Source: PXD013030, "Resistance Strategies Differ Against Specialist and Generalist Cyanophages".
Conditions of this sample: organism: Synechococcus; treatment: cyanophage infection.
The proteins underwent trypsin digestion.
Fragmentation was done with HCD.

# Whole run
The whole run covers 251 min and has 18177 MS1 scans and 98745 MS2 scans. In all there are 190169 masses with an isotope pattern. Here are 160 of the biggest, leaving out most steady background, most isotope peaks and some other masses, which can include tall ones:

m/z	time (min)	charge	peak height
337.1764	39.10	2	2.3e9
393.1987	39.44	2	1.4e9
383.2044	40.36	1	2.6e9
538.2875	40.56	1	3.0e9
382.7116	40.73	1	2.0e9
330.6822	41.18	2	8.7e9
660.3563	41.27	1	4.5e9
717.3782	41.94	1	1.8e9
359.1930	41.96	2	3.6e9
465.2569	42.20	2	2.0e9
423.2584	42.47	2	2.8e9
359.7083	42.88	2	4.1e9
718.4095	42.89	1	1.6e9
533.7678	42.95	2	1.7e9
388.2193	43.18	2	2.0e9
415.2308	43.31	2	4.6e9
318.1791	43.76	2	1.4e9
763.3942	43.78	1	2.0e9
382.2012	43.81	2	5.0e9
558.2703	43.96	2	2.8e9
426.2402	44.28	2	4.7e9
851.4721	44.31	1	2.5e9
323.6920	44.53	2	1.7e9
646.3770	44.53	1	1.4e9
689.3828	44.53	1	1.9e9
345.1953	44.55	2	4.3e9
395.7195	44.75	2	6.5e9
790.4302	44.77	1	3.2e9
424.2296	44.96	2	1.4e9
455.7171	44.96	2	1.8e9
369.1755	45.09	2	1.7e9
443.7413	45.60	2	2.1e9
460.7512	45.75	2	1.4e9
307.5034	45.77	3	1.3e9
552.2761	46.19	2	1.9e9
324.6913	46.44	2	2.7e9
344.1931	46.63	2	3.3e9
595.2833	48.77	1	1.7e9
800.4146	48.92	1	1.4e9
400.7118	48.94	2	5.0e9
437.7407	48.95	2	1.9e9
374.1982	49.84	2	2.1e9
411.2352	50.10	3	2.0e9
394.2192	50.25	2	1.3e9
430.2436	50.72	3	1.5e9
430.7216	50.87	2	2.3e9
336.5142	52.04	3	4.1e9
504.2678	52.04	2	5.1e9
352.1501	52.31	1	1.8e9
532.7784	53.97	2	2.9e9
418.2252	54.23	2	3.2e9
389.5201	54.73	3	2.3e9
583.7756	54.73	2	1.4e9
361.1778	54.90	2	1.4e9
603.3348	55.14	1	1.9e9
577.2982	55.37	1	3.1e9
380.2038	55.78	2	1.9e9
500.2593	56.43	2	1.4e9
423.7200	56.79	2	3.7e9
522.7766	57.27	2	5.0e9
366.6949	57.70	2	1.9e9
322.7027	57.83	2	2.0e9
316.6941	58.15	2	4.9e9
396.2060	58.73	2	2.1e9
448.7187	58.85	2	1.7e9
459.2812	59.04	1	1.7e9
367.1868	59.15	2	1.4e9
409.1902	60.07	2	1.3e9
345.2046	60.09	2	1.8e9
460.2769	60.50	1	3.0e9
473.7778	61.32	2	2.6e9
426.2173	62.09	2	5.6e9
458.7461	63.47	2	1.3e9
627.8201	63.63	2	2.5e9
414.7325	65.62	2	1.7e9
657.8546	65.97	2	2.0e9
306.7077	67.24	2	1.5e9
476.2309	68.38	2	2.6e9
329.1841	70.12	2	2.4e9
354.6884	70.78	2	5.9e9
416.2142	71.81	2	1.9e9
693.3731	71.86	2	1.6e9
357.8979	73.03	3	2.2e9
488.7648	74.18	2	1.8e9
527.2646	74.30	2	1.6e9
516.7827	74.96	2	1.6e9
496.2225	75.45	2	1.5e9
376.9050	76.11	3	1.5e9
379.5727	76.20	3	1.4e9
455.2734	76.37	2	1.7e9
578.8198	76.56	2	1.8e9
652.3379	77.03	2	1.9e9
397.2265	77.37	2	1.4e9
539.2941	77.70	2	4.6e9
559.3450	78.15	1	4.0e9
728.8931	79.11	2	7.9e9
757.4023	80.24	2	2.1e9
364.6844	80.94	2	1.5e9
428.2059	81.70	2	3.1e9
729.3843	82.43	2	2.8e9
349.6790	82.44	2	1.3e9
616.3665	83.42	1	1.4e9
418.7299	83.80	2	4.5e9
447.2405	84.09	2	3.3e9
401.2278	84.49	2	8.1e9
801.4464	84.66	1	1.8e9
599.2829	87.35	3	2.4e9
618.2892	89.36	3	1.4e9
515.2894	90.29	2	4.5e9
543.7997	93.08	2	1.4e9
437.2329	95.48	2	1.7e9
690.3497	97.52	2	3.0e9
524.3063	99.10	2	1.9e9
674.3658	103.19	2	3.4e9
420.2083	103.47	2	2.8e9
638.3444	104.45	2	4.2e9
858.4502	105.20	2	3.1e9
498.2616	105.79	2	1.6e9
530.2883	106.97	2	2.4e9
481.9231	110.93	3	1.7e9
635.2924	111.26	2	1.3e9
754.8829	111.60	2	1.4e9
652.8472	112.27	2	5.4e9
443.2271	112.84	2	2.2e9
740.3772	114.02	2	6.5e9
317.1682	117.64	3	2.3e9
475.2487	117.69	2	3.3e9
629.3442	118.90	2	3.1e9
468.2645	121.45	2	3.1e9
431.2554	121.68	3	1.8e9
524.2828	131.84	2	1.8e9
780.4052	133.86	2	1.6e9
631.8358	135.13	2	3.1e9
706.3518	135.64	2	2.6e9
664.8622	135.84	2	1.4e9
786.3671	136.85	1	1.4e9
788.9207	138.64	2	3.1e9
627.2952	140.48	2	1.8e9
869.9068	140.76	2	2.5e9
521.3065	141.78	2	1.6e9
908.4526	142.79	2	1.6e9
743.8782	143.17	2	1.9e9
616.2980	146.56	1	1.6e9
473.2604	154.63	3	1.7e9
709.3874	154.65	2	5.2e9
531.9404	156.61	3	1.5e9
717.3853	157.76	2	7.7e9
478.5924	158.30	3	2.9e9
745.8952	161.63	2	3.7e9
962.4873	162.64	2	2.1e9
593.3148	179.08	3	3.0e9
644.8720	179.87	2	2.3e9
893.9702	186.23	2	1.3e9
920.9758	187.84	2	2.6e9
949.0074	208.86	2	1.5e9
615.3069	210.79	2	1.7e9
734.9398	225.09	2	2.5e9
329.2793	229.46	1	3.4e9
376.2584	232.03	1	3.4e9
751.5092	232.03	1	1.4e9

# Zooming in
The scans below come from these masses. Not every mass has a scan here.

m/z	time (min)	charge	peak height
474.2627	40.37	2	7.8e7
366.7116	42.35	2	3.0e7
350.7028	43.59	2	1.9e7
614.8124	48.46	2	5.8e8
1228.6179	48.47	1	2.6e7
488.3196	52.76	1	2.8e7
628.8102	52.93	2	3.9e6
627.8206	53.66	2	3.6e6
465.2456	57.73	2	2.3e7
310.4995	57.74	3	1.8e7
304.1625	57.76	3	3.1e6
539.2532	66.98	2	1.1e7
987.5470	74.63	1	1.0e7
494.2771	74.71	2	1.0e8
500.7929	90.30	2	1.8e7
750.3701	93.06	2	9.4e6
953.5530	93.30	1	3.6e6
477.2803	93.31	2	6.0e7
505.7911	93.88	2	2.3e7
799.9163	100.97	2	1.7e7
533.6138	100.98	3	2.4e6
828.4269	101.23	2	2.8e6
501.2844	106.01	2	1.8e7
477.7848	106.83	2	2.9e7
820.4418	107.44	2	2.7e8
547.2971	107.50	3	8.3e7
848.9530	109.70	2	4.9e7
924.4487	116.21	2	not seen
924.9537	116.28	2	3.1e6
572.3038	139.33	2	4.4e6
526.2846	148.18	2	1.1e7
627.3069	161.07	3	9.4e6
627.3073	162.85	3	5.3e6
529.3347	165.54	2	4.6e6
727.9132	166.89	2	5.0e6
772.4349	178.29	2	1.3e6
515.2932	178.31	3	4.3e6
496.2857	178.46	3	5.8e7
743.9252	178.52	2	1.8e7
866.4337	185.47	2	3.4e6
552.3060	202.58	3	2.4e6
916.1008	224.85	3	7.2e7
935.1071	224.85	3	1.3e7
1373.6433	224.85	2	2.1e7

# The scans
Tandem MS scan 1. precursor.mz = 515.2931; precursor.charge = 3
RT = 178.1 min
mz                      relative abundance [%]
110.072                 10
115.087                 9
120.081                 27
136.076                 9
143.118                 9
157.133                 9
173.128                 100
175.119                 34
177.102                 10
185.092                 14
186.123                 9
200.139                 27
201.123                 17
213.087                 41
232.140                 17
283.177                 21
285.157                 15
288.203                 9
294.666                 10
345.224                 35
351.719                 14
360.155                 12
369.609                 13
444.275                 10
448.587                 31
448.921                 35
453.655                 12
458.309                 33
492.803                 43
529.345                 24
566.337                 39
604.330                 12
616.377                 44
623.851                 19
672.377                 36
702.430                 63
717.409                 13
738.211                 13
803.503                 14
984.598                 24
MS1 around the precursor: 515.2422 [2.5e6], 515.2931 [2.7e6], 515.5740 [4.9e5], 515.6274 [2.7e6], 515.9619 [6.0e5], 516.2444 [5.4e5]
Rank 1: SIPDFPK[Carbamidomethyl]PGILFR
Chance of being right: 0.90
Other candidates: none in contention
Interpreted peaks: 175.12 is y1; 702.43 is y6; 351.72 is y6²⁺; 444.28 is y7²⁺; 984.60 is y8; 492.80 is y8²⁺; 566.34 is y9²⁺; 623.85 is y10²⁺; 672.38 is y11²⁺; 448.59 is y11³⁺; 201.12 is b2; 173.13 is a2; 185.09 is internal PD-CO; 213.09 is internal PD; 283.18 is internal PK[Carbamidomethyl]; 360.16 is internal PDF; 120.08 is imm. F; 448.92 is y11³⁺+i

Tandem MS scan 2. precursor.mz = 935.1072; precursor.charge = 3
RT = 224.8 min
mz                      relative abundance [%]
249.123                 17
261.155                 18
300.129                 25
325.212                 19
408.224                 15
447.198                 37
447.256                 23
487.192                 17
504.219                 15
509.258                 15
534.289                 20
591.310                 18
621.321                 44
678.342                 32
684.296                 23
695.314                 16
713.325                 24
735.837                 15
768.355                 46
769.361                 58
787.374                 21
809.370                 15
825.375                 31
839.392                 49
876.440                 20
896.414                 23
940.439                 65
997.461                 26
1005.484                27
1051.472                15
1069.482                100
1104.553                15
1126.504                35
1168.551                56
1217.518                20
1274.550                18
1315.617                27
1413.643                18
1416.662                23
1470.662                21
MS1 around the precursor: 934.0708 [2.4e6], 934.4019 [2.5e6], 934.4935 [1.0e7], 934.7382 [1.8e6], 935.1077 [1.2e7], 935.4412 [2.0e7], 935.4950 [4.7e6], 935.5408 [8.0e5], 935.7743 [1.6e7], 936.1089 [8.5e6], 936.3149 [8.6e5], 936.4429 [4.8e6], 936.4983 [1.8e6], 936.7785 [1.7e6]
Rank 1: [Carbamidomethyl]-AGNFGPSVWDEGLTFVETAM[Oxidation]SSGGSVK
Chance of being right: 0.35
Other candidates: none in contention
Interpreted peaks: 447.26 is y5; 534.29 is y6; 621.32 is y7; 768.36 is y8; 839.39 is y9; 940.44 is y10; 1069.48 is y11; 1168.55 is y12; 1315.62 is y13; 1416.66 is y14; 300.13 is b3; 447.20 is b4; 504.22 is b5; 787.37 is b8; 1217.52 is b11; 1274.55 is b12; 876.44 is y10-CH4SO; 1005.48 is y11-CH4SO; 1051.47 is y11-H2O; 1104.55 is y12-CH4SO; 487.19 is b5-NH3; 769.36 is b8-H2O; 1470.66 is b14-H2O; 249.12 is internal TF

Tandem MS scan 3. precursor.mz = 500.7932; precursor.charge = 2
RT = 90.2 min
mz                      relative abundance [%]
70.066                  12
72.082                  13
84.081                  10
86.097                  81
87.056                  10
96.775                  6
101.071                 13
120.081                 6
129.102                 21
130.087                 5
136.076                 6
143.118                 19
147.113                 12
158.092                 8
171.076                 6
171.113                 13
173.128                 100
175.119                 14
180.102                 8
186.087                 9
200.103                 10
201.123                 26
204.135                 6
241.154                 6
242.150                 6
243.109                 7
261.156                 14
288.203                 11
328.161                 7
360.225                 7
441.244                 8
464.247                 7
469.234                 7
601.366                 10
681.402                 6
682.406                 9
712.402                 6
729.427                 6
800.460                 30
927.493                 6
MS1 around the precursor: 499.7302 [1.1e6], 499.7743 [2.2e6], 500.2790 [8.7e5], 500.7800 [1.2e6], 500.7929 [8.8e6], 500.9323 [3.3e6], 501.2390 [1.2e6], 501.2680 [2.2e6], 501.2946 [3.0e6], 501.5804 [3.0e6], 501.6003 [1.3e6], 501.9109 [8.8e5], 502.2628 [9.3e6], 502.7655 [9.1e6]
Rank 1: SIAQQLVNK
Chance of being right: 0.99
Other candidates: none in contention
Interpreted peaks: 147.11 is y1; 261.16 is y2; 360.23 is y3; 601.37 is y5; 729.43 is y6; 800.46 is y7; 201.12 is b2; 129.10 is y1-H2O; 130.09 is y1-NH3; 712.40 is y6-NH3; 173.13 is a2; 200.10 is internal AQ; 242.15 is internal QL; 328.16 is internal AQQ; 441.24 is internal IAQQ; 72.08 is imm. V; 84.08 is imm. K-NH3; 86.10 is imm. L/I; 87.06 is imm. N; 101.07 is imm. Q

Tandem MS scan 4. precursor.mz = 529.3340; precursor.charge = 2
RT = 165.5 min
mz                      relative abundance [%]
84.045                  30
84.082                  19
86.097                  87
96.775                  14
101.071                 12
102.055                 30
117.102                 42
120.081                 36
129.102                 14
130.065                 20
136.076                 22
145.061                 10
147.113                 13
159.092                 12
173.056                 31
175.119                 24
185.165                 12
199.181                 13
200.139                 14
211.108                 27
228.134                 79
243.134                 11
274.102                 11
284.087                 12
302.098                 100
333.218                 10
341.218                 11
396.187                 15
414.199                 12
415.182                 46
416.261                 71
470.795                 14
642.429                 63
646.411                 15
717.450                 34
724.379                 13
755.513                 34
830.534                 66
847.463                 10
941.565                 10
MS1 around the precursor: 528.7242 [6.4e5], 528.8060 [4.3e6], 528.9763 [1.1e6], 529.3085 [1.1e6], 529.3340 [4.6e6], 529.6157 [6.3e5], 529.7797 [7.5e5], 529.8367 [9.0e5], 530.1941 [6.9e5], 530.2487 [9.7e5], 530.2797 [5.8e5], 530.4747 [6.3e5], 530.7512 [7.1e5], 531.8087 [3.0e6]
Rank 1: VQLASLLSVK
Chance of being right: 0.99
Other candidates: none in contention
Interpreted peaks: 147.11 is y1; 646.41 is y6; 717.45 is y7; 830.53 is y8; 228.13 is b2; 341.22 is b3; 129.10 is y1-H2O; 941.57 is y9-NH3; 470.80 is y9-H2O²⁺; 211.11 is b2-NH3; 200.14 is a2; 84.05 is imm. Q-NH3; 84.08 is imm. K-NH3; 86.10 is imm. L/I; 101.07 is imm. Q
Likely interfering peptide: DGELILGALR (2+, m/z 528.81): 173.06 is b2; 175.12 is y1; 302.10 is b3; 415.18 is b4; 416.26 is y4; 642.43 is y6; 755.51 is y7

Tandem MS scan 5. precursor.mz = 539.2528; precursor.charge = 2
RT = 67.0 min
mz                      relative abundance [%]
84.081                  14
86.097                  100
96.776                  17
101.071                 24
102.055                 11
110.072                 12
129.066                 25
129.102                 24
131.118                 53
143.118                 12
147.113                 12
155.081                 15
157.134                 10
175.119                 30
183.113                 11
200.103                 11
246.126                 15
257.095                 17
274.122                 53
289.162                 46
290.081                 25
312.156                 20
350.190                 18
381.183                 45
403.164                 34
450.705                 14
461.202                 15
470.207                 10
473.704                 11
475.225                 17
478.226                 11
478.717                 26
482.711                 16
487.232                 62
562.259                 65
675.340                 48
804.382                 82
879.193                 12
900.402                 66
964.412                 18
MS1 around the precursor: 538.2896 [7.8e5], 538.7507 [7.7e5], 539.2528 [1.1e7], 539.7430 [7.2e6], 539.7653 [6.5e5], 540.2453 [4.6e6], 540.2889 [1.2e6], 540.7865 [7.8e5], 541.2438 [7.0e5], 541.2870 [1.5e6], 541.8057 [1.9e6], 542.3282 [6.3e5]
Rank 1: LC[Carbamidomethyl]ELSADNR
Chance of being right: 0.99
Other candidates: none in contention
Interpreted peaks: 175.12 is y1; 289.16 is y2; 475.23 is y4; 562.26 is y5; 675.34 is y6; 804.38 is y7; 964.41 is y8; 482.71 is y8²⁺; 274.12 is b2; 403.16 is b3; 473.70 is y8-H2O²⁺; 246.13 is a2; 290.08 is internal C[Carbamidomethyl]E; 86.10 is imm. L/I; 102.06 is imm. E

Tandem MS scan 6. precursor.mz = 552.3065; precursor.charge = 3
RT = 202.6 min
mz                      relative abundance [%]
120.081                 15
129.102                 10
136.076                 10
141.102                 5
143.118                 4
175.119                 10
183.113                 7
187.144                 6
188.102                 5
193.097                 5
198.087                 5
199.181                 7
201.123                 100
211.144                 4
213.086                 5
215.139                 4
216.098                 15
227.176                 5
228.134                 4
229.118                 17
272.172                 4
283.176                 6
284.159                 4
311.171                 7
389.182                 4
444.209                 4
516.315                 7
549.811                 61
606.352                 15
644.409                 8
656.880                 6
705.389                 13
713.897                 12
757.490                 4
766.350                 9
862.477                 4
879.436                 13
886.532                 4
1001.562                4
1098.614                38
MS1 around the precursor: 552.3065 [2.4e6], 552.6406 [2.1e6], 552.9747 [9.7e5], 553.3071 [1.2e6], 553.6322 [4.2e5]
Rank 1: DLNTLPDELKELVR
Chance of being right: 0.99
Other candidates: none in contention
Interpreted peaks: 175.12 is y1; 516.32 is y4; 644.41 is y5; 757.49 is y6; 886.53 is y7; 1001.56 is y8; 1098.61 is y9; 549.81 is y9²⁺; 606.35 is y10²⁺; 656.88 is y11²⁺; 713.90 is y12²⁺; 229.12 is b2; 444.21 is b4; 705.39 is y12-NH3²⁺; 201.12 is a2; 187.14 is internal TL-CO; 188.10 is internal NT-CO; 198.09 is internal NT-H2O; 211.14 is internal LP; 213.09 is internal PD; 215.14 is internal TL; 216.10 is internal NT; 228.13 is internal LN

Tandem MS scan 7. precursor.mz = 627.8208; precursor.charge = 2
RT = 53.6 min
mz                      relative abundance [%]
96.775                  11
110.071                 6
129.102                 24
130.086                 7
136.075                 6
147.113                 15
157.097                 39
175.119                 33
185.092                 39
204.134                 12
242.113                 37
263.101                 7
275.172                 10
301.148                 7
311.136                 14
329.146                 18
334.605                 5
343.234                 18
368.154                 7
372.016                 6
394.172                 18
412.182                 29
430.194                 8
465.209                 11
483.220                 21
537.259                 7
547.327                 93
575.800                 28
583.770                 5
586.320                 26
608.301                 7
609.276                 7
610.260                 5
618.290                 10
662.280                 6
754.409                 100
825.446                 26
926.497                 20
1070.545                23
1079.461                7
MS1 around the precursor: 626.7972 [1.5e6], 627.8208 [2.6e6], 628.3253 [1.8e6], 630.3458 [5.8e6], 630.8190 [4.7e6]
Rank 1: [Delta:H(2)C(2)]-SAGSTAPAPEAAAK
Chance of being right: 0.75
Other candidates: none in contention
Interpreted peaks: 147.11 is y1; 586.32 is y6; 754.41 is y8; 825.45 is y9; 926.50 is y10; 1070.55 is y12; 185.09 is b2; 242.11 is b3; 329.15 is b4; 430.19 is b5; 129.10 is y1-H2O; 130.09 is y1-NH3; 311.14 is b4-H2O; 412.18 is b5-H2O; 483.22 is b6-H2O; 157.10 is a2; 301.15 is a4

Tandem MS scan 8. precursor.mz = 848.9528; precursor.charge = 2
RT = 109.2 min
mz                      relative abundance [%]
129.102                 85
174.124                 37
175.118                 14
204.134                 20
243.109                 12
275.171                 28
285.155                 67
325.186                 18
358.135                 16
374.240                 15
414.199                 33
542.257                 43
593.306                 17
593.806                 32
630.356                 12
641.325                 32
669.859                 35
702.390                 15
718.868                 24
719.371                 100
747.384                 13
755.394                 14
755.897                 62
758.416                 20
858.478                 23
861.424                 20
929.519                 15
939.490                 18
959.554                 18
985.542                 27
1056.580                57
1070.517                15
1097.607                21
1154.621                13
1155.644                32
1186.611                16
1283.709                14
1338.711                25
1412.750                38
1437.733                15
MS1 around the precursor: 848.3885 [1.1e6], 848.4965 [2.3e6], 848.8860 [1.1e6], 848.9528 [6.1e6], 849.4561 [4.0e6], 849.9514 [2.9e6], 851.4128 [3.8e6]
Rank 1: [Carbamidomethyl]-VQEQVANIQQQVAGK
Chance of being right: 0.70
Other candidates: none in contention
Interpreted peaks: 204.13 is y2; 275.17 is y3; 374.24 is y4; 630.36 is y6; 758.42 is y7; 985.54 is y9; 1056.58 is y10; 1155.64 is y11; 1283.71 is y12; 1412.75 is y13; 285.16 is b2; 414.20 is b3; 542.26 is b4; 641.33 is b5; 939.49 is b8; 129.10 is a1

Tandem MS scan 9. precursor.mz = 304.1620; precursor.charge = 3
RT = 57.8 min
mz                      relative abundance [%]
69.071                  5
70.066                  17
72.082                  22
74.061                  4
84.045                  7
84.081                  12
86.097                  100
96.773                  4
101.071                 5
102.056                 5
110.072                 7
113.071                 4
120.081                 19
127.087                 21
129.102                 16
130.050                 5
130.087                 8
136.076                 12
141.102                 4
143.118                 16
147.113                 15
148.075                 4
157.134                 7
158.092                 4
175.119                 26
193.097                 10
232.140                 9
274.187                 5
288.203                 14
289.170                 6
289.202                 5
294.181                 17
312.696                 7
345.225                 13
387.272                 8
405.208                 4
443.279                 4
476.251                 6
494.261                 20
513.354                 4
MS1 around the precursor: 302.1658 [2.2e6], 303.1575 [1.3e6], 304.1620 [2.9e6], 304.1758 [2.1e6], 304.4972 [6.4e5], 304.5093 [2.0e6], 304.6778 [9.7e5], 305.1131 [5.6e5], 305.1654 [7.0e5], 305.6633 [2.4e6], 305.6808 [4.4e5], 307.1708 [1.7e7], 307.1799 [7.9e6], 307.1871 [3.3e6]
Rank 1: GEHLEGLR
Chance of being right: 0.95
Other candidates: none in contention
Interpreted peaks: 175.12 is y1; 288.20 is y2; 345.23 is y3; 294.18 is y5²⁺; 158.09 is y1-NH3; 84.05 is imm. E-H2O; 86.10 is imm. L/I; 102.06 is imm. E; 110.07 is imm. H

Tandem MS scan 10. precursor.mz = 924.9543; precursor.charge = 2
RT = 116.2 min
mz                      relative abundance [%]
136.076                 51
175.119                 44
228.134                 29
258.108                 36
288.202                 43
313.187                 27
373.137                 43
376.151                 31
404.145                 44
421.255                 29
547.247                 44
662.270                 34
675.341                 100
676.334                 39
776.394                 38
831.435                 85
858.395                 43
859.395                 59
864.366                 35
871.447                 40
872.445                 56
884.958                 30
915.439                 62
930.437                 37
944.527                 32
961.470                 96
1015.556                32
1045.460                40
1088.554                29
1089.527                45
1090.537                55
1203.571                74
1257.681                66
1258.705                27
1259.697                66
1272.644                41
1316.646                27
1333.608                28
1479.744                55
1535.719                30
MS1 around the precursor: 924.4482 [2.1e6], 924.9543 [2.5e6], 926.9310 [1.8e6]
Rank 1: LMTDALNQGQADAATTAR isolated at M+1
Chance of being right: 0.90
Other candidates: none in contention
Interpreted peaks: 175.12 is y1; 776.39 is y8; 961.47 is y10; 1089.53 is y11; 1203.57 is y12; 1316.65 is y13; 859.40 is y17-NH3²⁺; 915.44 is precursor-H2O²⁺; 258.11 is internal ADA; 1090.54 is y11+i

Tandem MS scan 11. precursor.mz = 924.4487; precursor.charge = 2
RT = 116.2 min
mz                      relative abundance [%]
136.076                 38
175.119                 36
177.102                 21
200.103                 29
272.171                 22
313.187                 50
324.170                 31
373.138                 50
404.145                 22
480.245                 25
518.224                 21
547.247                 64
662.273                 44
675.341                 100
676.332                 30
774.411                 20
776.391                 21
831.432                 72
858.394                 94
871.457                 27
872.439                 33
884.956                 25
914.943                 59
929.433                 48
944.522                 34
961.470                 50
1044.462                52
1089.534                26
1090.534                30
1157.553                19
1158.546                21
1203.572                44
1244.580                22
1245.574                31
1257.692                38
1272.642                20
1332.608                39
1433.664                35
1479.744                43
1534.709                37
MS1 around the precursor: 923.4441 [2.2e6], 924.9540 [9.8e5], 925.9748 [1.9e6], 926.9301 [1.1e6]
Rank 1: LMTDALNQGQADAATTAR
Chance of being right: 0.90
Other candidates: none in contention
Interpreted peaks: 175.12 is y1; 776.39 is y8; 961.47 is y10; 1089.53 is y11; 1203.57 is y12; 1090.53 is y11+i

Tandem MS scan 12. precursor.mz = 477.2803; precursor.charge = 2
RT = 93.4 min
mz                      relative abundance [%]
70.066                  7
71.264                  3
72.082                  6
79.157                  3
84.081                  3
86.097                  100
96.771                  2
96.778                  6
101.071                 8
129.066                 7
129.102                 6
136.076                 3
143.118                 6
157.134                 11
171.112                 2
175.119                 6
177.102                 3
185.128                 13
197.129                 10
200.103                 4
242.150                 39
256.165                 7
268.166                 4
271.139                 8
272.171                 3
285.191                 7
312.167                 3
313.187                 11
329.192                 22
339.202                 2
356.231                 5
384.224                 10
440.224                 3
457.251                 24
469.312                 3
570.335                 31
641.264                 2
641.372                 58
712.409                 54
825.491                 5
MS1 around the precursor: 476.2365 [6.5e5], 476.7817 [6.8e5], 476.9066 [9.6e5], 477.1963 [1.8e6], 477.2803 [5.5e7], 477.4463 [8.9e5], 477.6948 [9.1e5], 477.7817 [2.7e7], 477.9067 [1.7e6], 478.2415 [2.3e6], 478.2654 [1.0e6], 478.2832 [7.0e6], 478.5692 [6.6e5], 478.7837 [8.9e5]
Rank 1: GALAAIQGPR
Chance of being right: 0.99
Other candidates: none in contention
Interpreted peaks: 175.12 is y1; 272.17 is y2; 329.19 is y3; 457.25 is y4; 570.34 is y5; 641.37 is y6; 712.41 is y7; 825.49 is y8; 129.07 is b2; 242.15 is b3; 313.19 is b4; 384.22 is b5; 312.17 is y3-NH3; 440.22 is y4-NH3; 101.07 is a2; 285.19 is a4; 356.23 is a5; 157.13 is internal AL-CO; 185.13 is internal AL; 256.17 is internal ALA; 70.07 is imm. P; 86.10 is imm. L/I

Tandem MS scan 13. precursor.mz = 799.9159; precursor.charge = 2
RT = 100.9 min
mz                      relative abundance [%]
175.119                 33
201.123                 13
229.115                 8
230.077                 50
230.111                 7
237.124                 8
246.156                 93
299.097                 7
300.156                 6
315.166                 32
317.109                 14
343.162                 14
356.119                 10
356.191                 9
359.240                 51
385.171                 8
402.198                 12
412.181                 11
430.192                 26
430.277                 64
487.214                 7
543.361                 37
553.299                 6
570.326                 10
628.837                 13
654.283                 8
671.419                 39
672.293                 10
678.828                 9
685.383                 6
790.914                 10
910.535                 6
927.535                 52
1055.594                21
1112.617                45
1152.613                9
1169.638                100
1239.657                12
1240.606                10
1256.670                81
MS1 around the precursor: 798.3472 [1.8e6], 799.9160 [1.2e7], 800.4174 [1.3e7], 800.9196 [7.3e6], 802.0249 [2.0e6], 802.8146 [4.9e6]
Rank 1: GGDLSGGQQQQLAIAR
Chance of being right: 0.99
Other candidates: none in contention
Interpreted peaks: 175.12 is y1; 246.16 is y2; 359.24 is y3; 430.28 is y4; 543.36 is y5; 671.42 is y6; 927.54 is y8; 1055.59 is y9; 1112.62 is y10; 1169.64 is y11; 1256.67 is y12; 628.84 is y12²⁺; 685.38 is y13²⁺; 230.08 is b3; 343.16 is b4; 430.19 is b5; 487.21 is b6; 672.29 is b8; 1152.61 is y11-NH3; 412.18 is b5-H2O; 654.28 is b8-H2O; 315.17 is a4; 402.20 is a5; 790.91 is precursor-H2O²⁺; 201.12 is internal LS

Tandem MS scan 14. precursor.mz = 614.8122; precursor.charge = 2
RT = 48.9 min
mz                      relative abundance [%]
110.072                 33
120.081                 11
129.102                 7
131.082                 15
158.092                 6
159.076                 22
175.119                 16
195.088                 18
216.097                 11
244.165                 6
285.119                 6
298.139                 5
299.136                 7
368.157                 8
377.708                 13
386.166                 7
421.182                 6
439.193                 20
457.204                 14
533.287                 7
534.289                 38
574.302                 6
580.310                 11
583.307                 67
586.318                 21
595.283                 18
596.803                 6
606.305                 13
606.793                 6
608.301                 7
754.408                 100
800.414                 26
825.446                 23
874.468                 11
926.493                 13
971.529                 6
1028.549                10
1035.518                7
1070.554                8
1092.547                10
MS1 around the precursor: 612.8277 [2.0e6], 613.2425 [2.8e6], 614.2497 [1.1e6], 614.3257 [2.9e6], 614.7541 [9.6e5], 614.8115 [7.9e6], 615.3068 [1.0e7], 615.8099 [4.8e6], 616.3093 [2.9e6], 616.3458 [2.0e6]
Rank 1: SAGSTAPAPEAAAK
Chance of being right: 0.90
Other candidates: none in contention
Interpreted peaks: 586.32 is y6; 754.41 is y8; 377.71 is y8²⁺; 825.45 is y9; 926.49 is y10; 1070.55 is y12; 159.08 is b2; 216.10 is b3; 129.10 is y1-H2O; 285.12 is b4-H2O; 386.17 is b5-H2O; 457.20 is b6-H2O; 131.08 is a2; 298.14 is internal APE

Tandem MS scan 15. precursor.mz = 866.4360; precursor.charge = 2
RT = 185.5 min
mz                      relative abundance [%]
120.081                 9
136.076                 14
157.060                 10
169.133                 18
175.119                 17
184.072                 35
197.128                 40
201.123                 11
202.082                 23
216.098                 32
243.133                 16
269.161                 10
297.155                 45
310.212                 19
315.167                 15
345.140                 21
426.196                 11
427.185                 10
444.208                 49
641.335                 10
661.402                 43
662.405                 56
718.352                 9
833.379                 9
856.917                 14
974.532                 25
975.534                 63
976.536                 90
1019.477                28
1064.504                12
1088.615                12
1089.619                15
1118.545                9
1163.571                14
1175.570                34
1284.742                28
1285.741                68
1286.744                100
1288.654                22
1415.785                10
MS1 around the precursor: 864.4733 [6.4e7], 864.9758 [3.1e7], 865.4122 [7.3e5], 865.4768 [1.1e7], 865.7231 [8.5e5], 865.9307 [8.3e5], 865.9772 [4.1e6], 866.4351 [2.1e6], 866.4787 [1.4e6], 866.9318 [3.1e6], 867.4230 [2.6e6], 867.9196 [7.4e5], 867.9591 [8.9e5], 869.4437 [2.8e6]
Rank 1: NTEVLGVSVDSQFSHL
Chance of being right: 0.90
Other candidates: none in contention
Interpreted peaks: 269.16 is y2; 718.35 is y6; 833.38 is y7; 1019.48 is y9; 1118.55 is y10; 1175.57 is y11; 1288.65 is y12; 216.10 is b2; 345.14 is b3; 444.21 is b4; 426.20 is b4-H2O; 427.19 is b4-NH3; 120.08 is imm. F

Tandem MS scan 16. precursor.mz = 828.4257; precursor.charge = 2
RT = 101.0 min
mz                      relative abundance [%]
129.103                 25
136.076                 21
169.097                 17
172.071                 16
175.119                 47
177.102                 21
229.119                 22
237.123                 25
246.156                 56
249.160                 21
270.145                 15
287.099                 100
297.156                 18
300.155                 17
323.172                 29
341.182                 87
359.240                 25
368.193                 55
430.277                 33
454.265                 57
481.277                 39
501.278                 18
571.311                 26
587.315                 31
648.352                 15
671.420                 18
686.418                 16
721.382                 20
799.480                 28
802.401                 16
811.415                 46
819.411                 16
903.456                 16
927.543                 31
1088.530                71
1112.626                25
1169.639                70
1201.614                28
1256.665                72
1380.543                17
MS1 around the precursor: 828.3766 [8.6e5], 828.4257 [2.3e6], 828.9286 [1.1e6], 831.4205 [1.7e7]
Against scan 13, this peptide measures about 57.02 Da heavier. Shared peaks include that scan's y2, y3, y4, y6, y8, y10, y11 and y12. Moved by the same mass: scan 13's b3 to 287.10.
Rank 1: [Carbamidomethyl]-GGDLSGGQQQQLAIAR
Chance of being right: 0.70
Other candidates: none in contention
Interpreted peaks: 175.12 is y1; 246.16 is y2; 359.24 is y3; 430.28 is y4; 671.42 is y6; 799.48 is y7; 927.54 is y8; 1112.63 is y10; 1169.64 is y11; 1256.67 is y12; 172.07 is b2; 287.10 is b3; 229.12 is internal DL

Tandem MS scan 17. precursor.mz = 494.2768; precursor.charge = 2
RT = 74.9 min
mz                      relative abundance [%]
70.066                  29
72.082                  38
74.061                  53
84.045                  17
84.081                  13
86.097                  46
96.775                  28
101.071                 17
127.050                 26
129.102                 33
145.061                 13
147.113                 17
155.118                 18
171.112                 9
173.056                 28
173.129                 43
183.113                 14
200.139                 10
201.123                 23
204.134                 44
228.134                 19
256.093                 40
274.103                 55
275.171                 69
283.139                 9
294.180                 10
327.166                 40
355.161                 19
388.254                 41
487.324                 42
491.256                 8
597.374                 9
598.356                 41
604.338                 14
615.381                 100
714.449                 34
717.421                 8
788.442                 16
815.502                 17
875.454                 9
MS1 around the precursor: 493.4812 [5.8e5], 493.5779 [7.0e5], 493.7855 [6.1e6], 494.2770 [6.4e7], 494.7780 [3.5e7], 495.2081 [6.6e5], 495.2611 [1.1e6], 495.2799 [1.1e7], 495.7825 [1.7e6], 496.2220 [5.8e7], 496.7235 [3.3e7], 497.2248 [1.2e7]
Rank 1: GDTVQVIAGK
Chance of being right: 0.99
Other candidates: none in contention
Interpreted peaks: 147.11 is y1; 204.13 is y2; 275.17 is y3; 388.25 is y4; 487.32 is y5; 615.38 is y6; 714.45 is y7; 815.50 is y8; 173.06 is b2; 274.10 is b3; 129.10 is y1-H2O; 598.36 is y6-NH3; 256.09 is b3-H2O; 355.16 is b4-H2O; 145.06 is a2; 173.13 is internal TV-CO; 183.11 is internal TV-H2O; 200.14 is internal VQ-CO; 201.12 is internal TV; 228.13 is internal VQ; 72.08 is imm. V; 74.06 is imm. T; 84.05 is imm. Q-NH3; 84.08 is imm. K-NH3; 86.10 is imm. L/I; 101.07 is imm. Q

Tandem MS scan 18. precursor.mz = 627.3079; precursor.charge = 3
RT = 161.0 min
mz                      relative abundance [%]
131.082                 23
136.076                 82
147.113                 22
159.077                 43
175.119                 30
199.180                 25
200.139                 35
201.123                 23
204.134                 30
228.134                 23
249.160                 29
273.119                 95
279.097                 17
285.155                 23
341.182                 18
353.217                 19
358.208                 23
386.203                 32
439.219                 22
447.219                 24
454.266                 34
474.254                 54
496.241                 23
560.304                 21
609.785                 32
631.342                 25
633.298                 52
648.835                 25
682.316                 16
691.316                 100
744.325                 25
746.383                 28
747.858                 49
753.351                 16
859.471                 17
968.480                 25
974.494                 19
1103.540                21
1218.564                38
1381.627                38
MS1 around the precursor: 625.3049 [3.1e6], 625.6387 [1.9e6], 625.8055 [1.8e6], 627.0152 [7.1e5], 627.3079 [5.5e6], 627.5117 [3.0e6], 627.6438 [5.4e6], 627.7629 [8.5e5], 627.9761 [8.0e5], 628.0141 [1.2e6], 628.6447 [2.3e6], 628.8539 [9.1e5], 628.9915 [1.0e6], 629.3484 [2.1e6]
Rank 1: TGNLLYDEDLLH[Carbamidomethyl]YEK
Chance of being right: 0.50
Other candidates: TGNLLYDEDLLHYE[Carbamidomethyl]K [0.15]; TGNLLYDEDLLHYEK[Carbamidomethyl] [0.10]
Positional isomers that this scan does not fully resolve.
Interpreted peaks, assuming the first: 147.11 is y1; 439.22 is y3; 633.30 is y4; 746.38 is y5; 859.47 is y6; 974.49 is y7; 1103.54 is y8; 1218.56 is y9; 609.79 is y9²⁺; 1381.63 is y10; 691.32 is y10²⁺; 747.86 is y11²⁺; 159.08 is b2; 273.12 is b3; 386.20 is b4; 682.32 is y10-H2O²⁺; 131.08 is a2; 358.21 is a4; 200.14 is internal NL-CO; 228.13 is internal NL; 279.10 is internal YD; 285.16 is internal GNL; 136.08 is imm. Y

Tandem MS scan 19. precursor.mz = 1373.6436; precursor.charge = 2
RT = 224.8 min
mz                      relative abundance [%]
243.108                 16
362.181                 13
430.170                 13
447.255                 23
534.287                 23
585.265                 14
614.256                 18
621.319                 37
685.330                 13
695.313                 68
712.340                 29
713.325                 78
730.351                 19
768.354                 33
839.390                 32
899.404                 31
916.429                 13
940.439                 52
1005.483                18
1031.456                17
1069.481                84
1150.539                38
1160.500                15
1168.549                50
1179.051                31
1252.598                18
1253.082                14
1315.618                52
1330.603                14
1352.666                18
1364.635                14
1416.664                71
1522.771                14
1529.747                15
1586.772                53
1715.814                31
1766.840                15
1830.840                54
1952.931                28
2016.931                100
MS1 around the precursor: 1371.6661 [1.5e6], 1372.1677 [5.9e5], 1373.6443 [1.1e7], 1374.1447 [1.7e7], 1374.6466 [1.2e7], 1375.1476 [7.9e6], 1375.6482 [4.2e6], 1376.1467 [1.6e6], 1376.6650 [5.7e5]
Rank 1: AGNFGPSVWDEGLTFVETAM[Oxidation]SSGGSVK
Chance of being right: 0.99
Other candidates: none in contention
Interpreted peaks: 447.26 is y5; 534.29 is y6; 621.32 is y7; 768.35 is y8; 839.39 is y9; 940.44 is y10; 1069.48 is y11; 1168.55 is y12; 1315.62 is y13; 1416.66 is y14; 1529.75 is y15; 1586.77 is y16; 1715.81 is y17; 1830.84 is y18; 2016.93 is y19; 1150.54 is y22²⁺; 1179.05 is y23²⁺; 243.11 is b3; 730.35 is b8; 916.43 is b9; 1031.46 is b10; 1160.50 is b11; 1330.60 is b13; 1005.48 is y11-CH4SO; 1352.67 is y14-CH4SO; 1522.77 is y16-CH4SO; 1766.84 is y18-CH4SO; 1952.93 is y19-CH4SO; 430.17 is b5-NH3; 614.26 is b7-NH3; 712.34 is b8-H2O; 713.33 is b8-NH3; 899.40 is b9-NH3; 1364.64 is precursor-H2O²⁺; 585.27 is internal PSVWD

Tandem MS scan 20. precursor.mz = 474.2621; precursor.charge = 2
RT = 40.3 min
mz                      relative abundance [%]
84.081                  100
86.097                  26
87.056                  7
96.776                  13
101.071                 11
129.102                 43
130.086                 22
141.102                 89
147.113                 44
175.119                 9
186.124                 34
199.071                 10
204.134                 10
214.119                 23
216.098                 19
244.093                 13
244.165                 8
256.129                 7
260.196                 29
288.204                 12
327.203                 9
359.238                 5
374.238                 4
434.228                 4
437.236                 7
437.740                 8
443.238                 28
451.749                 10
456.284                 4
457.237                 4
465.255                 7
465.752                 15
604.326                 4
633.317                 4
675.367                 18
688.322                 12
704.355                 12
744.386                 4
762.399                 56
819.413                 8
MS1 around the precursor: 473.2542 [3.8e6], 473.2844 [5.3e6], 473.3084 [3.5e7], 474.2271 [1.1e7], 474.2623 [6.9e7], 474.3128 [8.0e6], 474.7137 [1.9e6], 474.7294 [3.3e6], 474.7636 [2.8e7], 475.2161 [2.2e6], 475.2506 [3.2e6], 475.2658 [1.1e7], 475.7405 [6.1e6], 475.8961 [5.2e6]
Rank 1: [Carbamidomethyl]-KSATENIK
Chance of being right: 0.60
Other candidates: K[Carbamidomethyl]SATENIK [0.20]; [Carbamidomethyl]-KSATENLK [0.10]
Interpreted peaks, assuming the first: 147.11 is y1; 260.20 is y2; 374.24 is y3; 604.33 is y5; 675.37 is y6; 762.40 is y7; 186.12 is b1; 688.32 is b6; 129.10 is y1-H2O; 130.09 is y1-NH3; 744.39 is y7-H2O; 256.13 is b2-NH3; 214.12 is b4-H2O²⁺; 465.26 is precursor-H2O²⁺; 465.75 is precursor-NH3²⁺; 216.10 is internal EN-CO; 244.09 is internal EN; 84.08 is imm. K-NH3; 86.10 is imm. L/I; 87.06 is imm. N

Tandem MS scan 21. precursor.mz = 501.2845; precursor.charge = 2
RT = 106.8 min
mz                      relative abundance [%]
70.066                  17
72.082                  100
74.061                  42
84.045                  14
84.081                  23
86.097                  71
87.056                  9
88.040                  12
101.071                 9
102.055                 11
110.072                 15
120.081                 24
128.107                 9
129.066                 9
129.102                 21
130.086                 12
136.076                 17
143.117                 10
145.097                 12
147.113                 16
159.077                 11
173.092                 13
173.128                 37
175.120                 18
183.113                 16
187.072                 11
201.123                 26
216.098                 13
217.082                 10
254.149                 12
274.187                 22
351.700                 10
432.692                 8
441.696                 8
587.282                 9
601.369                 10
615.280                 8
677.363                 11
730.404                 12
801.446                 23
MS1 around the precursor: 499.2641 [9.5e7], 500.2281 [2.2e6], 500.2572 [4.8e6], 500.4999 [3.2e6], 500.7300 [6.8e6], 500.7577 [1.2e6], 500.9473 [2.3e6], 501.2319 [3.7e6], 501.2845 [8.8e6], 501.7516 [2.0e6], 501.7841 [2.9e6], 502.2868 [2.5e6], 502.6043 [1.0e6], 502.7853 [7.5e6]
Relative to scan 3, this peptide measures about 0.98 Da heavier. Recurring here: that scan's b2, y1 and y5. Moved by the same mass: that scan's y6 to 730.40, y7 to 801.45.
Rank 1: SIAQ[Deamidated]QLVNK
Chance of being right: 0.75
Other candidates: SIAQQLVN[Deamidated]K [0.15]
Positional isomers that this scan does not fully resolve.
Interpreted peaks, assuming the first: 147.11 is y1; 601.37 is y5; 730.40 is y6; 801.45 is y7; 201.12 is b2; 129.10 is y1-H2O; 130.09 is y1-NH3; 183.11 is b2-H2O; 254.15 is b3-H2O; 173.13 is a2; 72.08 is imm. V; 84.05 is imm. Q-NH3; 84.08 is imm. K-NH3; 86.10 is imm. L/I; 87.06 is imm. N; 101.07 is imm. Q

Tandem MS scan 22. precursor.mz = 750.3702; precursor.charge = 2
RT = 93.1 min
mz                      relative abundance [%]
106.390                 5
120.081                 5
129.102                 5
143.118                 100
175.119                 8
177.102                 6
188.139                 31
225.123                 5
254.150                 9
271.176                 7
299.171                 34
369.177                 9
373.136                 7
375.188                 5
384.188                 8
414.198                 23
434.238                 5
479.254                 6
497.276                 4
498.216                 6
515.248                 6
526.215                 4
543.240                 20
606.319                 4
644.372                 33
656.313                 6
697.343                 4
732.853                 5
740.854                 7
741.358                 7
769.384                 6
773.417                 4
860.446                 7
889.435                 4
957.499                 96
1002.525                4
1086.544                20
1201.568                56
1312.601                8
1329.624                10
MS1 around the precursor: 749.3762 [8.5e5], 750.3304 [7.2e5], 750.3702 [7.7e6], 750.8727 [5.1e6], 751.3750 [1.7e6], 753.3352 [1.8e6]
Rank 1: [Carbamidomethyl]-LQDEPSEPLSATR
Chance of being right: 0.85
Other candidates: none in contention
Interpreted peaks: 175.12 is y1; 434.24 is y4; 644.37 is y6; 773.42 is y7; 860.45 is y8; 957.50 is y9; 479.25 is y9²⁺; 1086.54 is y10; 1201.57 is y11; 1329.62 is y12; 299.17 is b2; 414.20 is b3; 543.24 is b4; 1312.60 is y12-NH3; 656.31 is y12-H2O²⁺; 526.22 is b4-NH3; 143.12 is a1; 271.18 is a2; 515.25 is a4; 741.36 is precursor-H2O²⁺; 373.14 is internal QDE

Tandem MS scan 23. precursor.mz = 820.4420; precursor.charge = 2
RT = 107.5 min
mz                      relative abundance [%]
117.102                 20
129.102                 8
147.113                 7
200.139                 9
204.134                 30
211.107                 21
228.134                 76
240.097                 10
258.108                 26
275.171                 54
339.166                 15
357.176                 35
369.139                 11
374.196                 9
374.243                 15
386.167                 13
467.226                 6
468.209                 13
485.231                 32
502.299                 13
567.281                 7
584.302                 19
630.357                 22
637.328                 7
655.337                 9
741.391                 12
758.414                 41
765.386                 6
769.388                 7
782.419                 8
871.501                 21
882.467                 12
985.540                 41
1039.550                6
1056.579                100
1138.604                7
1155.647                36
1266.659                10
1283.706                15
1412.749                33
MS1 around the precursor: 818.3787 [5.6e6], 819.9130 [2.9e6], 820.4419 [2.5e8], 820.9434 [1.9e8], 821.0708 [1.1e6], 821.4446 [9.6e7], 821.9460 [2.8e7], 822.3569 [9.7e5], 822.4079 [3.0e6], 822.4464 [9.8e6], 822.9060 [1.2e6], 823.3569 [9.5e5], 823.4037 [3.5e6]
Rank 1: VQEQVANIQQQVAGK
Chance of being right: 0.99
Other candidates: none in contention
Interpreted peaks: 147.11 is y1; 204.13 is y2; 275.17 is y3; 374.24 is y4; 502.30 is y5; 630.36 is y6; 758.41 is y7; 871.50 is y8; 985.54 is y9; 1056.58 is y10; 1155.65 is y11; 1283.71 is y12; 1412.75 is y13; 228.13 is b2; 357.18 is b3; 485.23 is b4; 584.30 is b5; 655.34 is b6; 769.39 is b7; 882.47 is b8; 129.10 is y1-H2O; 741.39 is y7-NH3; 1039.55 is y10-NH3; 211.11 is b2-NH3; 339.17 is b3-H2O; 467.23 is b4-H2O; 468.21 is b4-NH3; 567.28 is b5-NH3; 637.33 is b6-H2O; 200.14 is a2; 240.10 is internal QE-H2O; 258.11 is internal QE; 386.17 is internal QEQ

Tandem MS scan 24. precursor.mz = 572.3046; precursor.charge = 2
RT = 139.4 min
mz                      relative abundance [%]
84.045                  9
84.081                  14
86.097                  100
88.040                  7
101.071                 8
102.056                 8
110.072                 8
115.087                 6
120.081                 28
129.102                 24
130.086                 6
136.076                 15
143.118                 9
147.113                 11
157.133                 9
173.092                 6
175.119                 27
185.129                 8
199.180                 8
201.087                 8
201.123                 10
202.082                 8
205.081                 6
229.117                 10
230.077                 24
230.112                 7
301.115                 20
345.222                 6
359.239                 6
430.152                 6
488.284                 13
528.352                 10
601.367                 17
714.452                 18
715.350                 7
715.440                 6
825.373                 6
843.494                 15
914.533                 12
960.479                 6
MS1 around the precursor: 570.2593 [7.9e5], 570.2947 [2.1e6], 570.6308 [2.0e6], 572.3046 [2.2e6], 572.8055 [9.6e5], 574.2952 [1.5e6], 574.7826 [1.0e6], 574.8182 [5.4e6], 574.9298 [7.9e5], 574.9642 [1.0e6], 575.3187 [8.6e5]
Rank 1: NDAELIELAR
Chance of being right: 0.99
Other candidates: none in contention
Interpreted peaks: 175.12 is y1; 359.24 is y3; 488.28 is y4; 601.37 is y5; 714.45 is y6; 843.49 is y7; 914.53 is y8; 230.08 is b2; 301.12 is b3; 202.08 is a2; 157.13 is internal LA-CO; 173.09 is internal AE-CO; 185.13 is internal LA; 201.09 is internal AE; 84.05 is imm. E-H2O; 86.10 is imm. L/I; 88.04 is imm. D; 102.06 is imm. E

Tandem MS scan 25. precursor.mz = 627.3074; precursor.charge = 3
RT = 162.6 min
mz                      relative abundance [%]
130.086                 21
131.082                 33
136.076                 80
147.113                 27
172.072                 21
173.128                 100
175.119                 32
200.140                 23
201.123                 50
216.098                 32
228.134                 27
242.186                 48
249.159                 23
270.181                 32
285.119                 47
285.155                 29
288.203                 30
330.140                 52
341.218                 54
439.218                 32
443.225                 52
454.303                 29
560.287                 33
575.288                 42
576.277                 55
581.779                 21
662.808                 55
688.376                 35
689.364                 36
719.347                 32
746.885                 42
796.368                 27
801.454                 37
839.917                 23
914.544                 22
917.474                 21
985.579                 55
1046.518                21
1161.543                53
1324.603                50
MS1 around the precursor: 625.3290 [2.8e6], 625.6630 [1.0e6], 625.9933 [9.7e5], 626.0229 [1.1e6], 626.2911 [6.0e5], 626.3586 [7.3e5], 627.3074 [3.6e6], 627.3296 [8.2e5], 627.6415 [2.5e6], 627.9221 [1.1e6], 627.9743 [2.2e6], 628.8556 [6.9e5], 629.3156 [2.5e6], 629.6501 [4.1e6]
Rank 1: [Carbamidomethyl]-TGNLLYDEDLLHYEK
Chance of being right: 0.70
Other candidates: none in contention
Interpreted peaks: 147.11 is y1; 439.22 is y3; 576.28 is y4; 689.36 is y5; 917.47 is y7; 1046.52 is y8; 1161.54 is y9; 1324.60 is y10; 662.81 is y10²⁺; 719.35 is y11²⁺; 216.10 is b2; 330.14 is b3; 443.23 is b4; 130.09 is y1-NH3; 131.08 is a1; 172.07 is internal GN; 200.14 is internal NL-CO; 228.13 is internal NL; 285.16 is internal GNL; 341.22 is internal NLL; 136.08 is imm. Y

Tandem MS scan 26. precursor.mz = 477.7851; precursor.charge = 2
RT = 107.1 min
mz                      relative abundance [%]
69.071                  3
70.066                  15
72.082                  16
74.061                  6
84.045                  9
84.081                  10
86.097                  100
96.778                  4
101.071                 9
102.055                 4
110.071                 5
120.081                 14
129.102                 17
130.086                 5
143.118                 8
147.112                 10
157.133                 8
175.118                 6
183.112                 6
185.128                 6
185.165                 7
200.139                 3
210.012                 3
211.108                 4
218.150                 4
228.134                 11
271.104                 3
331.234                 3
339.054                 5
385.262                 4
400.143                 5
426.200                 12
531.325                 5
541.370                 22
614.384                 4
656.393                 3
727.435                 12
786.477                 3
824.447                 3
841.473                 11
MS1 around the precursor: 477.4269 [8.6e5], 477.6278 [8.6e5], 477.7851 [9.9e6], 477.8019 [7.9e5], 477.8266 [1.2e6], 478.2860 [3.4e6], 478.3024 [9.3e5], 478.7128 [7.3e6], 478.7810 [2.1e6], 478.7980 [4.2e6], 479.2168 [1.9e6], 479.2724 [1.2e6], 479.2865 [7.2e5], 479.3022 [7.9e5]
Rank 1: INADPLLAK
Chance of being right: 0.99
Other candidates: none in contention
Interpreted peaks: 147.11 is y1; 218.15 is y2; 331.23 is y3; 541.37 is y5; 656.39 is y6; 727.44 is y7; 841.47 is y8; 228.13 is b2; 129.10 is y1-H2O; 130.09 is y1-NH3; 824.45 is y8-NH3; 211.11 is b2-NH3; 200.14 is a2; 157.13 is internal LA-CO; 185.13 is internal LA; 70.07 is imm. P; 84.08 is imm. K-NH3; 86.10 is imm. L/I

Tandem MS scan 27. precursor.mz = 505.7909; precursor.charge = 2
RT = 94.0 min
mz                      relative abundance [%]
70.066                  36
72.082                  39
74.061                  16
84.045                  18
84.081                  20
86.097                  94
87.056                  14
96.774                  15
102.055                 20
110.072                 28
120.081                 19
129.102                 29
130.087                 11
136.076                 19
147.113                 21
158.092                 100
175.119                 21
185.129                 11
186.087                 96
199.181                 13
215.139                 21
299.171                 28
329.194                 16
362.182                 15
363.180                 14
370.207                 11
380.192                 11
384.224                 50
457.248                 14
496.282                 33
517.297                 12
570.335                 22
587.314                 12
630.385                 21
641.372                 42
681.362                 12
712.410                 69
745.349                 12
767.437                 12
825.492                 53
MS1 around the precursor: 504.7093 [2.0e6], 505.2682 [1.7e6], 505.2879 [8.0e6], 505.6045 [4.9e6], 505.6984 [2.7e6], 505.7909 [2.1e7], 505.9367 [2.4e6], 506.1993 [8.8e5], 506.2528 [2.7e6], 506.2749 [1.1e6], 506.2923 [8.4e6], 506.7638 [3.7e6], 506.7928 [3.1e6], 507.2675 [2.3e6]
Relative to scan 12, this peptide measures about 57.02 Da heavier. Shared peaks include scan 12's y1, y3, y4, y5, y6, y7 and y8. Moved by the same mass: that scan's b2 to 186.09, b3 to 299.17, b4 to 370.21.
Rank 1: [Carbamidomethyl]-GALAAIQGPR
Chance of being right: 0.70
Other candidates: none in contention
Interpreted peaks: 175.12 is y1; 329.19 is y3; 457.25 is y4; 570.34 is y5; 641.37 is y6; 712.41 is y7; 825.49 is y8; 186.09 is b2; 299.17 is b3; 370.21 is b4; 87.06 is a1; 158.09 is a2; 185.13 is internal AL; 384.22 is internal AAIQ; 70.07 is imm. P; 84.05 is imm. Q-NH3; 86.10 is imm. L/I

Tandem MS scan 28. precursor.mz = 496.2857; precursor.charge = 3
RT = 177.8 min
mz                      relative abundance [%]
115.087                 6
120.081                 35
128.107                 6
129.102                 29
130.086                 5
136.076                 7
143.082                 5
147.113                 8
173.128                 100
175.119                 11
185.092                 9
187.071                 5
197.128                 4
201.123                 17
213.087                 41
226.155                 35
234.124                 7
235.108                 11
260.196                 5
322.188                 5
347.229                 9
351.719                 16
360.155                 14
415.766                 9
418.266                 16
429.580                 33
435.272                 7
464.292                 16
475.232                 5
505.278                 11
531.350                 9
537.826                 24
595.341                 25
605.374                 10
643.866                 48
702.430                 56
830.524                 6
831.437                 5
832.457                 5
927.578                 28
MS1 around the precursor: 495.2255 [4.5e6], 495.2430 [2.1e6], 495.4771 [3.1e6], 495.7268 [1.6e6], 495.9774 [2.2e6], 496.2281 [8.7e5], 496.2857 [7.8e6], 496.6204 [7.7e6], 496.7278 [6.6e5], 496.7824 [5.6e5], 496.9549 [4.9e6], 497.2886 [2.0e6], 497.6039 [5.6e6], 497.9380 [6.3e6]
Compared with scan 1, this peptide measures about 57.02 Da lighter. The peaks in common include that scan's b2, y1, y6 and y6²⁺. Moved by the same mass, divided by the ion's charge: that scan's y7²⁺ to 415.77, y8 to 927.58, y8²⁺ to 464.29, y9²⁺ to 537.83, y10²⁺ to 595.34.
Rank 1: SIPDFPKPGILFR
Chance of being right: 0.99
Other candidates: none in contention
Interpreted peaks: 175.12 is y1; 322.19 is y2; 435.27 is y3; 605.37 is y5; 702.43 is y6; 351.72 is y6²⁺; 830.52 is y7; 415.77 is y7²⁺; 927.58 is y8; 464.29 is y8²⁺; 537.83 is y9²⁺; 595.34 is y10²⁺; 643.87 is y11²⁺; 429.58 is y11³⁺; 201.12 is b2; 173.13 is a2; 185.09 is internal PD-CO; 213.09 is internal PD; 226.16 is internal PK; 360.16 is internal PDF; 120.08 is imm. F

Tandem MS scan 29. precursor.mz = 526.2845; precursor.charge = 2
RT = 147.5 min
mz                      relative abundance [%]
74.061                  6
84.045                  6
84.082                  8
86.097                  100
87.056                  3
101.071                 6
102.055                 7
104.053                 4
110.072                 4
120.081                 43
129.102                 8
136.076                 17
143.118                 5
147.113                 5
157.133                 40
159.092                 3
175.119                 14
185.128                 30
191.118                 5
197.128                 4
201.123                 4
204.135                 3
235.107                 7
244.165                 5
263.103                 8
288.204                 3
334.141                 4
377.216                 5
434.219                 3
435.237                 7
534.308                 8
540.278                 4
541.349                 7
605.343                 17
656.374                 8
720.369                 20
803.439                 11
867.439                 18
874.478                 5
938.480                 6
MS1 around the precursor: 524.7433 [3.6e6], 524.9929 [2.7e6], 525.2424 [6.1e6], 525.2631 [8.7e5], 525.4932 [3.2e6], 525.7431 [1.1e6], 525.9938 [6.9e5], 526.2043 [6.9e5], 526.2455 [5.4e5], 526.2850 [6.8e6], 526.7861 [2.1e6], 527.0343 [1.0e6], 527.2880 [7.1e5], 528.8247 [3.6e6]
Rank 1: LAFDAVM[Oxidation]LR
Chance of being right: 0.99
Other candidates: none in contention
Interpreted peaks: 175.12 is y1; 288.20 is y2; 435.24 is y3; 534.31 is y4; 605.34 is y5; 720.37 is y6; 867.44 is y7; 434.22 is y7²⁺; 938.48 is y8; 185.13 is b2; 541.35 is y5-CH4SO; 656.37 is y6-CH4SO; 803.44 is y7-CH4SO; 874.48 is y8-CH4SO; 157.13 is a2; 235.11 is internal FD-CO; 263.10 is internal FD; 334.14 is internal AFD; 86.10 is imm. L/I; 104.05 is imm. M; 120.08 is imm. F

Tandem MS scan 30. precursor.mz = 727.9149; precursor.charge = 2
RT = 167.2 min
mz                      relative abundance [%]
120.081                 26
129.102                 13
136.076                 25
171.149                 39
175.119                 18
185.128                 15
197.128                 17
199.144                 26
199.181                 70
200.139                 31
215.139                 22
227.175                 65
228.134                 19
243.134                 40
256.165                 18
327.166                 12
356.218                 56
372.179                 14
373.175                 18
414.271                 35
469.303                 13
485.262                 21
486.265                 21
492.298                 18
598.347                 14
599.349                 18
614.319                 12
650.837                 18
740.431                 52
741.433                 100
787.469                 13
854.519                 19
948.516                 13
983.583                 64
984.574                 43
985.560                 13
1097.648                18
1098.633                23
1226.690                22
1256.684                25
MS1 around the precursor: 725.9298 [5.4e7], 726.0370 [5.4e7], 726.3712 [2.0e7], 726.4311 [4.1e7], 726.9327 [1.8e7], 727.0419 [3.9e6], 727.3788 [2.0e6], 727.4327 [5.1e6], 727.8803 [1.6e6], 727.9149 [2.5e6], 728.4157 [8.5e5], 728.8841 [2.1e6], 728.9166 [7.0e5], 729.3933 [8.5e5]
Rank 1: VVGTDPVTDLALVR
Chance of being right: 0.90
Other candidates: none in contention
Interpreted peaks: 175.12 is y1; 787.47 is y7; 983.58 is y9; 492.30 is y9²⁺; 1256.68 is y12; 199.14 is b2; 256.17 is b3; 171.15 is a2

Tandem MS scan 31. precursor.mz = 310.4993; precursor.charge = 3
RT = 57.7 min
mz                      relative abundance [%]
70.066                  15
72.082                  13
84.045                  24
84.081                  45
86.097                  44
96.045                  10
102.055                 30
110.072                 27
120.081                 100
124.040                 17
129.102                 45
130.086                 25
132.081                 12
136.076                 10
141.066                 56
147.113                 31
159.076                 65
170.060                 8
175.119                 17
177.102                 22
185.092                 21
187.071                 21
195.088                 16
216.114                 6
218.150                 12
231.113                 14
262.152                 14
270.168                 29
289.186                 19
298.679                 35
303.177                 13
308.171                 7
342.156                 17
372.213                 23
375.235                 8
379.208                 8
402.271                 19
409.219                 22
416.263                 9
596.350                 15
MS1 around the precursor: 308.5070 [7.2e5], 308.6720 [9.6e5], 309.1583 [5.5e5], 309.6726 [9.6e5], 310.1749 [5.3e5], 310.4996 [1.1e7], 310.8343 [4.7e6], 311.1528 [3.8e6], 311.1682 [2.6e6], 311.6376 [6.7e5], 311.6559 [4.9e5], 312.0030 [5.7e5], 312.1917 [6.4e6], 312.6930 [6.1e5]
Rank 1: GEFGHIAAK
Chance of being right: 0.99
Other candidates: none in contention
Interpreted peaks: 147.11 is y1; 218.15 is y2; 289.19 is y3; 402.27 is y4; 270.17 is y5²⁺; 596.35 is y6; 298.68 is y6²⁺; 372.21 is y7²⁺; 187.07 is b2; 129.10 is y1-H2O; 130.09 is y1-NH3; 159.08 is a2; 195.09 is internal GH; 308.17 is internal GHI; 342.16 is internal FGH; 379.21 is internal GHIA; 84.05 is imm. E-H2O; 84.08 is imm. K-NH3; 86.10 is imm. L/I; 102.06 is imm. E; 110.07 is imm. H; 120.08 is imm. F

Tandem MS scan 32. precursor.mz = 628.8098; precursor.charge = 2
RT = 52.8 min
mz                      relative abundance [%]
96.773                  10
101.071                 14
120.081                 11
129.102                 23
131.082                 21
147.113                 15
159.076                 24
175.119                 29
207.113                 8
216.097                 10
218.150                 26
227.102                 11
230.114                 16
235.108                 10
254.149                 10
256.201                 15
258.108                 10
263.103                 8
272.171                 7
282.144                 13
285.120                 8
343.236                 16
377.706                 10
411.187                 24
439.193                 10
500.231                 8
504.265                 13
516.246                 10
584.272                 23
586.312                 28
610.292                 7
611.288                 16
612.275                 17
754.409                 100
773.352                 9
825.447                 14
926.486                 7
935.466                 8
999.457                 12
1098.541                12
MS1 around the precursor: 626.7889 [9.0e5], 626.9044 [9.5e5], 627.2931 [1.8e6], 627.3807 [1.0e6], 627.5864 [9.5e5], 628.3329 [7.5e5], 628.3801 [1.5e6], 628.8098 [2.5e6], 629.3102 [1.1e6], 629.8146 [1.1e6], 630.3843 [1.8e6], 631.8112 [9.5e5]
Compared with scan 14, this peptide measures about 28.00 Da heavier. The peaks in common include that scan's b2, b3, y6, y8, y8²⁺, y9 and y10. Shifted by that mass: that scan's y12 to 1098.54.
Rank 1: SAGS[Formyl]TAPAPEAAAK
Chance of being right: 0.60
Other candidates: SAGST[Formyl]APAPEAAAK [0.25]
Positional isomers that this scan does not fully resolve.
Interpreted peaks, assuming the first: 147.11 is y1; 218.15 is y2; 586.31 is y6; 754.41 is y8; 377.71 is y8²⁺; 825.45 is y9; 926.49 is y10; 1098.54 is y12; 159.08 is b2; 216.10 is b3; 129.10 is y1-H2O; 131.08 is a2; 227.10 is internal PE

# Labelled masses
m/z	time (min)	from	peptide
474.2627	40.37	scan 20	[Carbamidomethyl]-KSATENIK (site uncertain)
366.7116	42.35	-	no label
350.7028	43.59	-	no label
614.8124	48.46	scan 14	SAGSTAPAPEAAAK
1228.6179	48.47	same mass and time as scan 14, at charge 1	SAGSTAPAPEAAAK
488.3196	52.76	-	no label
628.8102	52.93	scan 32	SAGS[Formyl]TAPAPEAAAK (site uncertain)
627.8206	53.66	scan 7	[Delta:H(2)C(2)]-SAGSTAPAPEAAAK (uncertain)
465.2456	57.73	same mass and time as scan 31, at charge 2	GEFGHIAAK
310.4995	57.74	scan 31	GEFGHIAAK
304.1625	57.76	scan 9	GEHLEGLR
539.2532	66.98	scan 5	LC[Carbamidomethyl]ELSADNR
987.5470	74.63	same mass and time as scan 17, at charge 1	GDTVQVIAGK
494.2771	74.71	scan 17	GDTVQVIAGK
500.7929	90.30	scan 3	SIAQQLVNK
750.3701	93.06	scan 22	[Carbamidomethyl]-LQDEPSEPLSATR
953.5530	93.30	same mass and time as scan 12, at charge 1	GALAAIQGPR
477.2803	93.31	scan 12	GALAAIQGPR
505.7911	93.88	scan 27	[Carbamidomethyl]-GALAAIQGPR (uncertain)
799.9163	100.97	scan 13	GGDLSGGQQQQLAIAR
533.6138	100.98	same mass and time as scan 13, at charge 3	GGDLSGGQQQQLAIAR
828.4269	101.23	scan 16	[Carbamidomethyl]-GGDLSGGQQQQLAIAR (uncertain)
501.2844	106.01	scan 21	SIAQ[Deamidated]QLVNK (site uncertain)
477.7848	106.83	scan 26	INADPLLAK
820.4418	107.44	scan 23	VQEQVANIQQQVAGK
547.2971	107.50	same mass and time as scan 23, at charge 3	VQEQVANIQQQVAGK
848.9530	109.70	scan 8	[Carbamidomethyl]-VQEQVANIQQQVAGK (uncertain)
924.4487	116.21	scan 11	LMTDALNQGQADAATTAR
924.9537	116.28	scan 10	LMTDALNQGQADAATTAR isolated at M+1
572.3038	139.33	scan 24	NDAELIELAR
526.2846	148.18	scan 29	LAFDAVM[Oxidation]LR
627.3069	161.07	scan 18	TGNLLYDEDLLH[Carbamidomethyl]YEK (uncertain)
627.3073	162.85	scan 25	[Carbamidomethyl]-TGNLLYDEDLLHYEK (uncertain)
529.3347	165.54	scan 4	VQLASLLSVK
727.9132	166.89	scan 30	VVGTDPVTDLALVR
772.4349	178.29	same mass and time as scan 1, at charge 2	SIPDFPK[Carbamidomethyl]PGILFR
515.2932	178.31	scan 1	SIPDFPK[Carbamidomethyl]PGILFR
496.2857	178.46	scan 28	SIPDFPKPGILFR
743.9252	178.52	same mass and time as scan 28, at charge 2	SIPDFPKPGILFR
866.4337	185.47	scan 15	NTEVLGVSVDSQFSHL
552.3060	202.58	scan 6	DLNTLPDELKELVR
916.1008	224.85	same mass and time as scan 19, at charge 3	AGNFGPSVWDEGLTFVETAM[Oxidation]SSGGSVK
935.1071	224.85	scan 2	[Carbamidomethyl]-AGNFGPSVWDEGLTFVETAM[Oxidation]SSGGSVK (only a guess)
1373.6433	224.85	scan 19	AGNFGPSVWDEGLTFVETAM[Oxidation]SSGGSVK